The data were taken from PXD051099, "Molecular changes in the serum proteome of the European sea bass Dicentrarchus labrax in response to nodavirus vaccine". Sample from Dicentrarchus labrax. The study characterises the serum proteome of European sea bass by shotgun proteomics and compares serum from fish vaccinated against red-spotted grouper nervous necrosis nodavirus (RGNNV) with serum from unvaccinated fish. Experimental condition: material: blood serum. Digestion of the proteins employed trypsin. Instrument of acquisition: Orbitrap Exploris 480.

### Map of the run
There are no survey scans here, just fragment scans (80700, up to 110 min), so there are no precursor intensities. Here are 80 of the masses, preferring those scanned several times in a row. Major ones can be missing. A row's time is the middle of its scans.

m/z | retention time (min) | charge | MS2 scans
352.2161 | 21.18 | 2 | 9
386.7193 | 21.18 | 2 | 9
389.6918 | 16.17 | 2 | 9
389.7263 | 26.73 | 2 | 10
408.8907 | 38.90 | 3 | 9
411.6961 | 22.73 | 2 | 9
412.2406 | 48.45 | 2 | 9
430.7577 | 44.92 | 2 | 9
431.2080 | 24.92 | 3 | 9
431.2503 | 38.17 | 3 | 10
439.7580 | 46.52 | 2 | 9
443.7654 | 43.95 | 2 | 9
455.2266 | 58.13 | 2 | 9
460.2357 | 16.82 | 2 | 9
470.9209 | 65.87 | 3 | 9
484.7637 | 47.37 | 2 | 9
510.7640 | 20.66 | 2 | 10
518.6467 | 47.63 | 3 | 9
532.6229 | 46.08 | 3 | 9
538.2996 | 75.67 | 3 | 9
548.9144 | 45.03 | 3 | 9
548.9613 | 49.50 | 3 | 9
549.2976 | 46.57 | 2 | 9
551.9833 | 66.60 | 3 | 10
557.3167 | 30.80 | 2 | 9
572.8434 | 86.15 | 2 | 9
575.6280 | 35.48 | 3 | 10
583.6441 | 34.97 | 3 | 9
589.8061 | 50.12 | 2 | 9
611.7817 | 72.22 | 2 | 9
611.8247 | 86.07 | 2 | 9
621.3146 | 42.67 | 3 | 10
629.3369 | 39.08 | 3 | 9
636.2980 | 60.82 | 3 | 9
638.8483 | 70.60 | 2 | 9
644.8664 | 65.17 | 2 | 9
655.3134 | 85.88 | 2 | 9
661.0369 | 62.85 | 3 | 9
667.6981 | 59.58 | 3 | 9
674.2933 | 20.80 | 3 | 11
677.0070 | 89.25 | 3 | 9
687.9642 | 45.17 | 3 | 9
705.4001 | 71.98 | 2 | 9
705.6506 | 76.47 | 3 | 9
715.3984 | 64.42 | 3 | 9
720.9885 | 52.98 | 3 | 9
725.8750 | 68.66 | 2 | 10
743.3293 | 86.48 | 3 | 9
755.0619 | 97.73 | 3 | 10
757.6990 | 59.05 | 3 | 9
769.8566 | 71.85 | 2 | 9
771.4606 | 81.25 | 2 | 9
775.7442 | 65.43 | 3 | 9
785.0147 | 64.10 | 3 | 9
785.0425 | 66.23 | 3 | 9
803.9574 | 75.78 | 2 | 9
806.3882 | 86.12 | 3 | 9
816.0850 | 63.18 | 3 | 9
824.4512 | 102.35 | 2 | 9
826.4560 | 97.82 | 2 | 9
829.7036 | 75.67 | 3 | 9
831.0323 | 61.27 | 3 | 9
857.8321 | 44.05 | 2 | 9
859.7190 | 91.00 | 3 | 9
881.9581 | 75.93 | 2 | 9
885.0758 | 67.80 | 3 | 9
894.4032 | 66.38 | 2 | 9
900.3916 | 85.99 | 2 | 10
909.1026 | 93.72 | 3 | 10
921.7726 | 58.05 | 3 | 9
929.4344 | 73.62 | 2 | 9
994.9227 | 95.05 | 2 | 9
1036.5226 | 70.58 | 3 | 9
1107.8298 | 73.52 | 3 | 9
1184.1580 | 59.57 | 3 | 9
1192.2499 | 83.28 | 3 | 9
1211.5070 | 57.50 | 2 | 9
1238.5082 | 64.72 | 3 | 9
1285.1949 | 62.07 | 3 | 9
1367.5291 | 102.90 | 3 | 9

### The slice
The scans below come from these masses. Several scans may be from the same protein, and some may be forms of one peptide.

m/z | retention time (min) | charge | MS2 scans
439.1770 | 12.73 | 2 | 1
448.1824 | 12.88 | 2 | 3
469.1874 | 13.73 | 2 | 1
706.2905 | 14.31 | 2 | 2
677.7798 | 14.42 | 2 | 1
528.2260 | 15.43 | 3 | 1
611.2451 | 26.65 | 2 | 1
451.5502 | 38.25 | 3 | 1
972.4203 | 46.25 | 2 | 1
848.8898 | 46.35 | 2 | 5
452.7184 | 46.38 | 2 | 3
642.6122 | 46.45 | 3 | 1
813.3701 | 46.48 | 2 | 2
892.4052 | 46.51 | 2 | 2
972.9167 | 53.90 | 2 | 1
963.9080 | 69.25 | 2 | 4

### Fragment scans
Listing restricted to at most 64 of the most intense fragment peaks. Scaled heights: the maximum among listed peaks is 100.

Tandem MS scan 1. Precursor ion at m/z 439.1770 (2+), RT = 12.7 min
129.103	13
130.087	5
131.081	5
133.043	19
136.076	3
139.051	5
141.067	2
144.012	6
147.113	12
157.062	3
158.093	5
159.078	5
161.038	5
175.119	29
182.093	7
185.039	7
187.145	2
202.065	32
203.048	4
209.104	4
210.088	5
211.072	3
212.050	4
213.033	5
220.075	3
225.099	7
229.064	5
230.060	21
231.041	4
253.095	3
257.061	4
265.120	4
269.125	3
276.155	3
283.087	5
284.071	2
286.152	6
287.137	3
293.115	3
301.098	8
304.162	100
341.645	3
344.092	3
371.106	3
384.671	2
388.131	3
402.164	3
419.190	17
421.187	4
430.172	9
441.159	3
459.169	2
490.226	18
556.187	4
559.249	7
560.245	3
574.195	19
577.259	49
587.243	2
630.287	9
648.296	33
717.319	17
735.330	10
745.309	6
Possible identities:
1. C(cam)S(-h2o)ASADER (fairly high, 90%)
Source protein: Serotransferrin (A0A8C4EEN9)
Assigned peaks:
AS-CO internal 131.08
a1 133.04
S(-h2o)A internal 141.07
y1-NH3 158.09
AS internal 159.08
y1 175.12
a2 202.07
b2-H2O 212.05
b2 230.06
b3-H2O 283.09
y2-H2O 286.15
y2-NH3 287.14
b3 301.10
y2 304.16
b4 388.13
y3-NH3 402.16
y3 419.19
precursor-H2O 2+ 430.17
b5-H2O 441.16
b5 459.17
y4 490.23
b6-H2O 556.19
y5-H2O 559.25
b6 574.20
y5 577.26
y6-H2O 630.29
y6 648.30
y7 717.32

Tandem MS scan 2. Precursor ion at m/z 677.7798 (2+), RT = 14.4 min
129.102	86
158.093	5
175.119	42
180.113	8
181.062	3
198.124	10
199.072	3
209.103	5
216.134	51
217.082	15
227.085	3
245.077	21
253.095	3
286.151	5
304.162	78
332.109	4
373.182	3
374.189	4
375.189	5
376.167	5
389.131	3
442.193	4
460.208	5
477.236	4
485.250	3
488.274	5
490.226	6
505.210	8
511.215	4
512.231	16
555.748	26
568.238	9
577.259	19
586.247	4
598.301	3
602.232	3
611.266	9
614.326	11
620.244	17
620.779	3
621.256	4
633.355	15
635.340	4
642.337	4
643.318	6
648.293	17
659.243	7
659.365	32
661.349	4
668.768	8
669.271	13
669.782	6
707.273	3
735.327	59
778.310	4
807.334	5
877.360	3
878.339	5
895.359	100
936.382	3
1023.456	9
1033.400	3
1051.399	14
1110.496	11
Against scan 1, the neutral mass is about 477.21 Da heavier. The peaks in common include scan 1's y1, y2, y4, y5 and y6. Shifted by that mass: scan 1's b2 to 707.27 (b6 here), b3 to 778.31 (b7 here), b5 to 936.38 (b9 here), b6 to 1051.40 (b10 here).
Possible identities:
1. DESKC(cam)SASADER (high, 99%)
Source protein: Serotransferrin (A0A8C4EEN9)
Assigned peaks:
y1-NH3 158.09
y1 175.12
SK-H2O internal 198.12
SK internal 216.13
a2 217.08
b2 245.08
y2-H2O 286.15
y2 304.16
b3 332.11
SKC(cam) internal 376.17
b4-H2O 442.19
b4 460.21
y4 490.23
ESKC(cam) internal 505.21
y9 2+ 512.23
y10 2+ 555.75
y5 577.26
b5-H2O 602.23
y11-H2O 2+ 611.27
y6 648.29
precursor-H2O 2+ 668.77
precursor-NH3 2+ 669.27
b6 707.27
y7 735.33
b7 778.31
y8-NH3 878.34
y8 895.36
b9 936.38
y9 1023.46
b10-H2O 1033.40
b10 1051.40
y10 1110.50

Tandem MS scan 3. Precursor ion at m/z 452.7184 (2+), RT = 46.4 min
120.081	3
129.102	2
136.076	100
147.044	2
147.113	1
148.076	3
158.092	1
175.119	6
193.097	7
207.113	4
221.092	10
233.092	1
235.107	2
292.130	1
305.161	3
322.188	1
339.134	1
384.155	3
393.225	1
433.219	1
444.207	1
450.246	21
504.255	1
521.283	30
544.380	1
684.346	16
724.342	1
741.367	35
Possible identities:
1. YGYAGAFR (high, 99%)
Source protein: Serotransferrin (A0A8C4EEN9)
Assigned peaks:
Imm-F 120.08
Imm-Y 136.08
y1-NH3 158.09
y1 175.12
a2 193.10
YA-CO internal 207.11
b2 221.09
YA internal 235.11
GYA internal 292.13
y2-NH3 305.16
y2 322.19
b3 384.16
y3 393.23
y4-NH3 433.22
precursor-NH3 2+ 444.21
y4 450.25
y5-NH3 504.26
y5 521.28
y6 684.35
y7-NH3 724.34
y7 741.37

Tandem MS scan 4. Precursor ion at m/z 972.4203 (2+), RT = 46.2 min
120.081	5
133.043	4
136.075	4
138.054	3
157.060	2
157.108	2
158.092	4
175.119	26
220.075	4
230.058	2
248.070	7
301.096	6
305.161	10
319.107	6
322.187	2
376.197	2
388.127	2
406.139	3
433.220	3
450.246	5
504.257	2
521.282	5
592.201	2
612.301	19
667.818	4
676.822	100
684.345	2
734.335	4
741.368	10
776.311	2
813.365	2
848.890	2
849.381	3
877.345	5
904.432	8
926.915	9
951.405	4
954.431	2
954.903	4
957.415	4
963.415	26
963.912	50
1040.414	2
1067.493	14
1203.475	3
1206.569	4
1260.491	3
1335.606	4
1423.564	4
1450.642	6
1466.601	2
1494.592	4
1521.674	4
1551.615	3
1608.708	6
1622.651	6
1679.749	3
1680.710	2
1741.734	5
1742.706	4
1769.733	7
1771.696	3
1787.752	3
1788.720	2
Against scan 3, the neutral mass is about 1039.40 Da heavier. Shared peaks include that scan's y1, y2, y4, y5, y6 and y7. Moved by the same mass: that scan's b2 to 1260.49 (b11 here), b3 to 1423.56 (b12 here).
Possible identities:
1. C(cam)SASADERYYGYAGAFR (high, 99%)
Source protein: Serotransferrin (A0A8C4EEN9)
Assigned peaks:
Imm-F 120.08
a1 133.04
Imm-Y 136.08
y1-H2O 157.11
y1-NH3 158.09
y1 175.12
a2 220.08
b2-H2O 230.06
b2 248.07
b3-H2O 301.10
y2-NH3 305.16
b3 319.11
y2 322.19
y3-NH3 376.20
b4-H2O 388.13
b4 406.14
y4-NH3 433.22
y4 450.25
y5-NH3 504.26
y5 521.28
b6 592.20
y10 2+ 612.30
y11-H2O 2+ 667.82
y11 2+ 676.82
y6 684.35
y12 2+ 734.34
y7 741.37
b14 2+ 776.31
y14 2+ 813.37
y15 2+ 848.89
b8 877.35
y8 904.43
precursor-H2O 2+ 963.42
precursor-NH3 2+ 963.91
b9 1040.41
y9 1067.49
b10 1203.48
y10-NH3 1206.57
b11 1260.49
y11-NH3 1335.61
b12 1423.56
y12-NH3 1450.64
a13 1466.60
b13 1494.59
y13-NH3 1521.67
b14 1551.62
y14-NH3 1608.71
b15 1622.65
y15-NH3 1679.75
a16 1741.73
b16 1769.73

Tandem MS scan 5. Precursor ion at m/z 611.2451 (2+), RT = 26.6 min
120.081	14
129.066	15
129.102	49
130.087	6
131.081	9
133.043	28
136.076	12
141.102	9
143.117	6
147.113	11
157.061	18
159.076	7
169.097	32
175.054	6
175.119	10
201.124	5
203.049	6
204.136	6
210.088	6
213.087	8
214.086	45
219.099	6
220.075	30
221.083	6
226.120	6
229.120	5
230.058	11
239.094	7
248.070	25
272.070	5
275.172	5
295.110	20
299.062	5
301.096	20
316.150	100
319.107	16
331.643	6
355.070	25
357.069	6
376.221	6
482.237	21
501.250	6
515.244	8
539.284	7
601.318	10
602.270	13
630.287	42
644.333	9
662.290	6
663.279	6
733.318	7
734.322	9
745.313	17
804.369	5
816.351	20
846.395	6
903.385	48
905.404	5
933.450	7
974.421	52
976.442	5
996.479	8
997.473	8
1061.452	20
Possible identities:
1. C(cam)SASADERYY (high, 99%)
Source protein: Serotransferrin (A0A8C4EEN9)
Assigned peaks:
a1 133.04
Imm-Y 136.08
a2 220.08
b2-H2O 230.06
b2 248.07
b3-H2O 301.10
b3 319.11
y3 501.25
y4 630.29
y5 745.31
y6 816.35
y7 903.39
y8 974.42
y9 1061.45

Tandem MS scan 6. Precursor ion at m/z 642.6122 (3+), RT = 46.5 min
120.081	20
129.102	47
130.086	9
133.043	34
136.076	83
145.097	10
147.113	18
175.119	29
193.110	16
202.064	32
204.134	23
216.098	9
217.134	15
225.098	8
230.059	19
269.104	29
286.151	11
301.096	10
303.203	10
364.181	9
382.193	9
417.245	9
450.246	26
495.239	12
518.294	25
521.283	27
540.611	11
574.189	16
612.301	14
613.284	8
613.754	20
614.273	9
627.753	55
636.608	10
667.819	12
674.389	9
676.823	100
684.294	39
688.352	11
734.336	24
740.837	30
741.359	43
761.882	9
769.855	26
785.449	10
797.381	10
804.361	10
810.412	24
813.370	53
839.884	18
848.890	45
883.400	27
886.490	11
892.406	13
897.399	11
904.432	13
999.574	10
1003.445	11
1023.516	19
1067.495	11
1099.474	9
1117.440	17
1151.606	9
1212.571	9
Compared with scan 4, this peptide measures about 18.01 Da lighter. Shared peaks include that scan's y5, y8, y9, y10 2+, y11 2+, y12 2+, y14 2+ and y15 2+. Moved by the same mass: scan 4's b2 to 230.06, b3 to 301.10, b6 to 574.19.
Possible identities:
1. C(cam)S(-h2o)ASADERYYGYAGAFR (fairly high, 85%)
2. something unlisted (very low, 15%)
Source protein: Serotransferrin (A0A8C4EEN9)
Assigned peaks:
Imm-F 120.08
a1 133.04
Imm-Y 136.08
y1 175.12
a2 202.06
b2 230.06
ER internal 286.15
b3 301.10
y4 450.25
y5 521.28
b6 574.19
y10 2+ 612.30
precursor-H2O 3+ 636.61
y11-H2O 2+ 667.82
y11 2+ 676.82
y12 2+ 734.34
y13 2+ 769.86
y14-H2O 2+ 804.36
y14 2+ 813.37
y15-H2O 2+ 839.88
y15 2+ 848.89
y16 2+ 883.40
y8 904.43
y9 1067.50

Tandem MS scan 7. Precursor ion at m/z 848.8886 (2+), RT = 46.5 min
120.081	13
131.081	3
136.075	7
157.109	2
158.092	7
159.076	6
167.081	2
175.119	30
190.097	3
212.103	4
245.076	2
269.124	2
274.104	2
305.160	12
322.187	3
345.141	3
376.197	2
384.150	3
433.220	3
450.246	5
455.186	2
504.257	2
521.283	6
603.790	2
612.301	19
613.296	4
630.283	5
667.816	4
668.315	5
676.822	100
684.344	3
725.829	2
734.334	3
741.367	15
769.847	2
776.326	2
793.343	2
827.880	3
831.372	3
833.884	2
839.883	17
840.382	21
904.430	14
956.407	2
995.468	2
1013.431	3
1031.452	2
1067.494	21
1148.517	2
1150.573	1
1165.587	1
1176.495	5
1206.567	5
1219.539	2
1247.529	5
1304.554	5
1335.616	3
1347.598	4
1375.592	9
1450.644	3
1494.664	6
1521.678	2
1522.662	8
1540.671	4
Relative to scan 4, the neutral mass is about 247.06 Da lighter. The peaks in common include that scan's y5, y6, y7, y8, y9, y10 2+, y11 2+ and y12 2+. Shifted by that mass: that scan's b4 to 159.08 (b2 here), b6 to 345.14 (b4 here), b8 to 630.28 (b6 here), b9 to 793.34 (b7 here), b10 to 956.41 (b8 here).
Possible identities:
1. ASADERYYGYAGAFR (high, 99%)
Source protein: Serotransferrin (A0A8C4EEN9)
Assigned peaks:
Imm-F 120.08
a2 131.08
Imm-Y 136.08
y1-H2O 157.11
y1-NH3 158.09
b2 159.08
y1 175.12
b3-H2O 212.10
DE internal 245.08
SAD internal 274.10
y2-NH3 305.16
y2 322.19
b4 345.14
y3-NH3 376.20
y4-NH3 433.22
y4 450.25
y5-NH3 504.26
y5 521.28
y10-NH3 2+ 603.79
y10 2+ 612.30
b6 630.28
y11-H2O 2+ 667.82
y11-NH3 2+ 668.32
y11 2+ 676.82
y6 684.34
y12-NH3 2+ 725.83
y12 2+ 734.33
y7 741.37
y13 2+ 769.85
b7-NH3 776.33
b7 793.34
precursor-H2O 2+ 839.88
precursor-NH3 2+ 840.38
y8 904.43
b8 956.41
b9 1013.43
y9 1067.49
b10 1176.50
y10-NH3 1206.57
a11 1219.54
b11 1247.53
b12 1304.55
y11-NH3 1335.62
a13 1347.60
b13 1375.59
y12-NH3 1450.64
a14 1494.66
y13-NH3 1521.68
b14 1522.66

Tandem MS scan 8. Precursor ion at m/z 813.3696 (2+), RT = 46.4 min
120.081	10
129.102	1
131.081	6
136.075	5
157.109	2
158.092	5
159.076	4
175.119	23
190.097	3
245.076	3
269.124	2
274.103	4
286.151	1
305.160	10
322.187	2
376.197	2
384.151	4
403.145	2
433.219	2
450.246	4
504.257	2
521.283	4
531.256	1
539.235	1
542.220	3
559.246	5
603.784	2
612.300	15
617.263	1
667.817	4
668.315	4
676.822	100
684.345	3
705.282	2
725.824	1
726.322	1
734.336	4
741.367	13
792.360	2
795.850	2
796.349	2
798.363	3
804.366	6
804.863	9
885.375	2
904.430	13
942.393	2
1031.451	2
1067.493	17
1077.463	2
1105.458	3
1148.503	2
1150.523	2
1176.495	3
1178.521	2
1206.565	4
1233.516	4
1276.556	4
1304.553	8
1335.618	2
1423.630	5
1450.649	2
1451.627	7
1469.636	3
Relative to scan 7, the neutral mass is about 71.04 Da lighter. Shared peaks include scan 7's y5, y6, y7, y8, y9, y10 2+, y11 2+ and y12 2+. Moved by the same mass: scan 7's b4 to 274.10 (b3 here), b6 to 559.25 (b5 here), b8 to 885.38 (b7 here), b9 to 942.39 (b8 here), b10 to 1105.46 (b9 here).
Possible identities:
1. SADERYYGYAGAFR (high, 99%)
Source protein: Serotransferrin (A0A8C4EEN9)
Assigned peaks:
Imm-F 120.08
a2 131.08
Imm-Y 136.08
y1-H2O 157.11
y1-NH3 158.09
b2 159.08
y1 175.12
DE internal 245.08
b3 274.10
ER internal 286.15
y2-NH3 305.16
y2 322.19
y3-NH3 376.20
b4 403.15
y4-NH3 433.22
y4 450.25
y5-NH3 504.26
y5 521.28
a5 531.26
b5-NH3 542.22
b5 559.25
y10-NH3 2+ 603.78
y10 2+ 612.30
b11 2+ 617.26
y11-H2O 2+ 667.82
y11-NH3 2+ 668.32
y11 2+ 676.82
y6 684.35
b6-NH3 705.28
y12-NH3 2+ 725.82
y12-NH3 2+ M+1 726.32
y12 2+ 734.34
y7 741.37
precursor-H2O 2+ 804.37
precursor-NH3 2+ 804.86
b7 885.38
y8 904.43
b8 942.39
y9 1067.49
a9 1077.46
b9 1105.46
a10 1148.50
b10 1176.50
y10-NH3 1206.57
b11 1233.52
a12 1276.56
b12 1304.55
y11-NH3 1335.62
a13 1423.63
y12-NH3 1450.65
b13 1451.63

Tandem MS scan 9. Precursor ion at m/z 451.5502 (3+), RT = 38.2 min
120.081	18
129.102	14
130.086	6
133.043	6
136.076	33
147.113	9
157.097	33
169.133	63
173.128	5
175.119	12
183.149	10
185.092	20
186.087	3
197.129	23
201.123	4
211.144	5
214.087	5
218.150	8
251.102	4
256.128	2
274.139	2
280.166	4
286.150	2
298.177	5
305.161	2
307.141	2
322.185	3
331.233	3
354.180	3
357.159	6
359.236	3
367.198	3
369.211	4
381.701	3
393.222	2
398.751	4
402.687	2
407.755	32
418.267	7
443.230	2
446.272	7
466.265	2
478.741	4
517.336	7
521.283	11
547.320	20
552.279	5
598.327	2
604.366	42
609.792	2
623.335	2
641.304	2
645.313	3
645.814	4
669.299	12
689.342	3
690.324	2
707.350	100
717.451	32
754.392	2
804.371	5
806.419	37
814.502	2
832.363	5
Against scan 8, the neutral mass is about 273.10 Da lighter. Shared peaks include scan 8's y1, y2 and y5. Shifted by that mass: scan 8's b5 to 286.15 (b2 here), b8 to 669.30 (b5 here), b9 to 832.36 (b6 here).
Possible identities:
1. ERYYGYAGAFR (medium, 70%)
2. something unlisted (very low, 30%)
Source protein: Serotransferrin (A0A8C4EEN9), if the peptide is right
Assigned peaks:
Imm-F 120.08
Imm-Y 136.08
y1 175.12
b2 286.15
y2-NH3 305.16
y2 322.19
y3 393.22
y5 521.28
a5 641.30
b5 669.30
a6 804.37
b6 832.36

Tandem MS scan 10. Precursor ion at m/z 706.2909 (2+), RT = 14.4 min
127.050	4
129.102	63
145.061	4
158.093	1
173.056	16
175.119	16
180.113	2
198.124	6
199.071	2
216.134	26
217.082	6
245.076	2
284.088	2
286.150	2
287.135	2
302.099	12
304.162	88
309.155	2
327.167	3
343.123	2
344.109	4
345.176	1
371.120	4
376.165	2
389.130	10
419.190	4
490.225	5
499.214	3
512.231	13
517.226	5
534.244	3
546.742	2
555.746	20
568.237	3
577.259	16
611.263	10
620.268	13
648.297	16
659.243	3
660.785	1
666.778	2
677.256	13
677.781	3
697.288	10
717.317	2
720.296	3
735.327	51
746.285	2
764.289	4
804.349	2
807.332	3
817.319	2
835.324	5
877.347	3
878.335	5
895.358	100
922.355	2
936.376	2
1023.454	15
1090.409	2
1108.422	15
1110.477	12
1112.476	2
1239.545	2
Compared with scan 2, this peptide measures about 57.02 Da heavier. Recurring here: scan 2's y5, y6, y7, y8, y9, y9 2+, y10 and y10 2+. Moved by the same mass: that scan's b2 to 302.10 (b3 here), b3 to 389.13 (b4 here), b4 to 517.23 (b5 here), b6 to 764.29 (b7 here), b7 to 835.32 (b8 here).
Possible identities:
1. GDESKC(cam)SASADER (high, 99%)
Source protein: Serotransferrin (A0A8C4EEN9)
Assigned peaks:
a2 145.06
y1-NH3 158.09
b2 173.06
y1 175.12
SK-H2O internal 198.12
ES-H2O internal 199.07
SK internal 216.13
ES internal 217.08
DE internal 245.08
b3-H2O 284.09
y2-H2O 286.15
y2-NH3 287.14
b3 302.10
y2 304.16
ESK-H2O internal 327.17
ESK internal 345.18
b4-H2O 371.12
SKC(cam) internal 376.17
b4 389.13
y3 419.19
y4 490.23
b5-H2O 499.21
y9 2+ 512.23
b5 517.23
y10-H2O 2+ 546.74
y10 2+ 555.75
y5 577.26
y11-H2O 2+ 611.26
y11 2+ 620.27
y6 648.30
b6-H2O 659.24
b6 677.26
y12 2+ 677.78
precursor-H2O 2+ 697.29
y7-H2O 717.32
y7 735.33
b7-H2O 746.29
b7 764.29
a8 807.33
b8-H2O 817.32
b8 835.32
y8-H2O 877.35
y8-NH3 878.34
y8 895.36
b9 922.36
y9 1023.45
b11-H2O 1090.41
b11 1108.42
y10 1110.48

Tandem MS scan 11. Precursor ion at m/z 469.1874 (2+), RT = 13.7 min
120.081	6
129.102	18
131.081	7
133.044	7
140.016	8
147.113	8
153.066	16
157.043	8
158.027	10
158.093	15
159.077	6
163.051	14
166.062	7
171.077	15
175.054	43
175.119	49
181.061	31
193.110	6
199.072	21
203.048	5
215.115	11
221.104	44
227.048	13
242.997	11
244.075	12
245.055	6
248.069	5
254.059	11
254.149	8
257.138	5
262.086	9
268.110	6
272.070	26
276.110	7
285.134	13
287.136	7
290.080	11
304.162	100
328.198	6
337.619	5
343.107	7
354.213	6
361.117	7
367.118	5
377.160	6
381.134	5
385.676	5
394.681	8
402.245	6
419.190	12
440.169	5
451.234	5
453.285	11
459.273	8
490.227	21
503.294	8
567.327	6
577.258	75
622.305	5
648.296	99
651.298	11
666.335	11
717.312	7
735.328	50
Against scan 1, this peptide measures about 60.02 Da heavier. Shared peaks include that scan's y1, y2, y3, y4, y5 and y6. Moved by the same mass: that scan's b2 to 290.08, b3 to 361.12.
Possible identities:
1. (ac)-C(cam)SASADER (fairly high, 90%)
Source protein: Serotransferrin (A0A8C4EEN9)
Assigned peaks:
SA-CO internal 131.08
Imm-C(cam) 133.04
y1-NH3 158.09
SA internal 159.08
a1 175.05
y1 175.12
b1 203.05
a2 262.09
b2-H2O 272.07
y2-NH3 287.14
b2 290.08
y2 304.16
b3-H2O 343.11
b3 361.12
y3 419.19
y4 490.23
y5 577.26
y6 648.30
y7-H2O 717.31
y7 735.33

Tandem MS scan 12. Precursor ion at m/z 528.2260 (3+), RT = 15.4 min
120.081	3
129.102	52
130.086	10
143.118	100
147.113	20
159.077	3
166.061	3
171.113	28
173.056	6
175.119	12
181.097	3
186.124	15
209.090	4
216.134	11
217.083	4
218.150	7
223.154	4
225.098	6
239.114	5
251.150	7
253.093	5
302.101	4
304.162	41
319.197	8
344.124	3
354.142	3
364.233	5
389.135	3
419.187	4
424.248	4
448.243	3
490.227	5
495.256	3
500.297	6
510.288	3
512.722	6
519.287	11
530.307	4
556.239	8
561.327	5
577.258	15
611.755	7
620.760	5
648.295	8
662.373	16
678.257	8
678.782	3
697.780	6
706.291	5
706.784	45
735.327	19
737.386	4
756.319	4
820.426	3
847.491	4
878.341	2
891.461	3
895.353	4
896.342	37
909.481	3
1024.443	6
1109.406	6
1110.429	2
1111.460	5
Possible identities: no confident match

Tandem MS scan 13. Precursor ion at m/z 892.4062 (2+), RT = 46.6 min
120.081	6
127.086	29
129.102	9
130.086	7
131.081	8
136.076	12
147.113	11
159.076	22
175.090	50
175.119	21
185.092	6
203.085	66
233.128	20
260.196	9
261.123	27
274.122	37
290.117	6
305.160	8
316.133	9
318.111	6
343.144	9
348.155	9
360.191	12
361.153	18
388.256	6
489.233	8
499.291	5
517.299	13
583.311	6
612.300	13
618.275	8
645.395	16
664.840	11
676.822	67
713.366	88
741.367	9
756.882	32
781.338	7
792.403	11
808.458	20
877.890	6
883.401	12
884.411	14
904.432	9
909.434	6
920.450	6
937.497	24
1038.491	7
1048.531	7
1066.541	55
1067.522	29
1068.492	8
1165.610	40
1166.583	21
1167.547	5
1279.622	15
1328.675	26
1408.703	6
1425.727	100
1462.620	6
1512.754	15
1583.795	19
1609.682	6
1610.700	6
Relative to scan 7, the neutral mass is about 87.04 Da heavier. Recurring here: that scan's y1, y7, y8, y10 2+ and y11 2+. Moved by the same mass: scan 7's b13 to 1462.62 (b14 here), b14 to 1609.68 (b15 here).
Possible identities:
1. SASADERYYGYAGAFR (fairly high, 90%)
Source protein: Serotransferrin (A0A8C4EEN9)
Assigned peaks:
Imm-F 120.08
a2 131.08
Imm-Y 136.08
b2 159.08
y1 175.12
y2-NH3 305.16
y10 2+ 612.30
y11 2+ 676.82
y7 741.37
precursor-H2O 2+ 883.40
y8 904.43
b14 1462.62
b15 1609.68

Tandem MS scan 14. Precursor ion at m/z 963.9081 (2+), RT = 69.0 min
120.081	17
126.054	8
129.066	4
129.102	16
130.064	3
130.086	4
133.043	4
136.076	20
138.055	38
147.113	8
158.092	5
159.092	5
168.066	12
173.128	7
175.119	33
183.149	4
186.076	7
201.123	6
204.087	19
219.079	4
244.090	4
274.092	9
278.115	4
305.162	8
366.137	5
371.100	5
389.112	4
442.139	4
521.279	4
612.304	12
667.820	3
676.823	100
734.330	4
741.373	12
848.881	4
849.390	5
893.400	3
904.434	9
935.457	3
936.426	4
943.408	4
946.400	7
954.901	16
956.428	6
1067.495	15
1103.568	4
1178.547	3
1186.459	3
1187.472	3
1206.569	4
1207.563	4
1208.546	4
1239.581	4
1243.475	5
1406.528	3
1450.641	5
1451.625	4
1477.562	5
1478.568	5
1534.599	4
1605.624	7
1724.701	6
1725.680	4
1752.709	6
Relative to scan 4, the neutral mass is about 17.02 Da lighter. The peaks in common include scan 4's y5, y7, y8, y9, y10 2+, y11 2+, y12 2+ and y15 2+. Shifted by that mass: scan 4's b4 to 389.11, b10 to 1186.46, b11 to 1243.48, b12 to 1406.53, b13 to 1477.56.
Possible identities:
1. C(pyrocam)SASADERYYGYAGAFR (medium, 70%)
2. something unlisted (very low, 30%)
Source protein: Serotransferrin (A0A8C4EEN9), if the peptide is right
Assigned peaks:
Imm-F 120.08
AG internal 129.07
Imm-Y 136.08
y1-NH3 158.09
y1 175.12
y2-NH3 305.16
b4-H2O 371.10
b4 389.11
b5-H2O 442.14
y5 521.28
y10 2+ 612.30
y11-H2O 2+ 667.82
y11 2+ 676.82
y12 2+ 734.33
y7 741.37
y15 2+ 848.88
y8 904.43
precursor-H2O 2+ 954.90
y9 1067.50
b10 1186.46
b10 M+1 1187.47
y10-NH3 1206.57
y10-NH3 M+1 1207.56
b11 1243.48
b12 1406.53
y12-NH3 1450.64
b13 1477.56
b13 M+1 1478.57
b14 1534.60
b15 1605.62
a16 1724.70
b16 1752.71

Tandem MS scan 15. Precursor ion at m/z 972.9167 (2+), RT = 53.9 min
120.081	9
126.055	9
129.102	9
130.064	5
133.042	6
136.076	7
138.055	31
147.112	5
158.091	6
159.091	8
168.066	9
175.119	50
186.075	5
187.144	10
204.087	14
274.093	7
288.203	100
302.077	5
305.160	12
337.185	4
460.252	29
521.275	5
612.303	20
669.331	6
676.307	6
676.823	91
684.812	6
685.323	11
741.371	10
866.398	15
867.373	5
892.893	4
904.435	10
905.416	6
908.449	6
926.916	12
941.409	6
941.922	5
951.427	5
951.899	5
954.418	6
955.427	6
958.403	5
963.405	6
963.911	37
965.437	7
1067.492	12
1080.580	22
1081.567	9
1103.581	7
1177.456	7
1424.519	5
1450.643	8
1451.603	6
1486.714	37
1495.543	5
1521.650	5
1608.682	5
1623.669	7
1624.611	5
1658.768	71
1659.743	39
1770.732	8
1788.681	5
Possible identities: not identified

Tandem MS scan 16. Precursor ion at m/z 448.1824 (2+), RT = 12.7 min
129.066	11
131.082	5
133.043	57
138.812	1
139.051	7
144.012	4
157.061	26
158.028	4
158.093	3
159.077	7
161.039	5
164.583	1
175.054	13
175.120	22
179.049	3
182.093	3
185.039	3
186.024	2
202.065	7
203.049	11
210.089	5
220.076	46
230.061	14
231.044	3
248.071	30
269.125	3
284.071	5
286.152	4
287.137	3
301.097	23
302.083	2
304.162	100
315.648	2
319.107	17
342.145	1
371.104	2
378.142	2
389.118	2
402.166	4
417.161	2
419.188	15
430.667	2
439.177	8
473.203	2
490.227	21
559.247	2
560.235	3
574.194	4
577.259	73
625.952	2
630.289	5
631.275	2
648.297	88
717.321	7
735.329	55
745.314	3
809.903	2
Compared with scan 1, this peptide measures about 18.01 Da heavier. Recurring here: scan 1's y1, y2, y3, y4, y5 and y6. Shifted by that mass: scan 1's b2 to 248.07, b3 to 319.11, y7 to 735.33.
Possible identities:
1. C(cam)SASADER (high, 99%)
Source protein: Serotransferrin (A0A8C4EEN9)
Assigned peaks:
SA-CO internal 131.08
a1 133.04
y1-NH3 158.09
SA internal 159.08
y1 175.12
a2 220.08
b2-H2O 230.06
b2 248.07
y2-H2O 286.15
y2-NH3 287.14
b3-H2O 301.10
y2 304.16
y6-H2O 2+ 315.65
b3 319.11
y3-NH3 402.17
y3 419.19
precursor-H2O 2+ 439.18
y4-NH3 473.20
y4 490.23
y5-H2O 559.25
y5-NH3 560.24
b6-H2O 574.19
y5 577.26
y6-H2O 630.29
y6-NH3 631.28
y6 648.30
y7-H2O 717.32
y7 735.33

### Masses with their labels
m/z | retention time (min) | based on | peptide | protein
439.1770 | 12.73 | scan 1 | C(cam)S(-h2o)ASADER | Serotransferrin (A0A8C4EEN9)
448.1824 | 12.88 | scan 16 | C(cam)SASADER | Serotransferrin (A0A8C4EEN9)
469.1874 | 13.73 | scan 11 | (ac)-C(cam)SASADER | Serotransferrin (A0A8C4EEN9)
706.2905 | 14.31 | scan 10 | GDESKC(cam)SASADER | Serotransferrin (A0A8C4EEN9)
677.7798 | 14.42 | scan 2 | DESKC(cam)SASADER | Serotransferrin (A0A8C4EEN9)
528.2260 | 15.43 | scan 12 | unknown | -
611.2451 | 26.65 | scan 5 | C(cam)SASADERYY | Serotransferrin (A0A8C4EEN9)
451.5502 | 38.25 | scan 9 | ERYYGYAGAFR (uncertain) | Serotransferrin (A0A8C4EEN9), if the peptide is right
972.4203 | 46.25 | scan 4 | C(cam)SASADERYYGYAGAFR | Serotransferrin (A0A8C4EEN9)
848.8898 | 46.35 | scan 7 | ASADERYYGYAGAFR | Serotransferrin (A0A8C4EEN9)
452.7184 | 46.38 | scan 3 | YGYAGAFR | Serotransferrin (A0A8C4EEN9)
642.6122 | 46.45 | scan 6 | C(cam)S(-h2o)ASADERYYGYAGAFR | Serotransferrin (A0A8C4EEN9)
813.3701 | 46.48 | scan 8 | SADERYYGYAGAFR | Serotransferrin (A0A8C4EEN9)
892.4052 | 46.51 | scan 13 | SASADERYYGYAGAFR | Serotransferrin (A0A8C4EEN9)
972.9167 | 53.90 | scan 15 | unknown | -
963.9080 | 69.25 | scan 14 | C(pyrocam)SASADERYYGYAGAFR (uncertain) | Serotransferrin (A0A8C4EEN9), if the peptide is right

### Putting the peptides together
- Scans 1, 2, 3, 4, 5, 6, 7, 8, 10, 11, 13 and 16: 9 peptides of Serotransferrin (A0A8C4EEN9). These scans cover residues 502-523 of its 685 residues. Scans 9 and 14 may belong here too.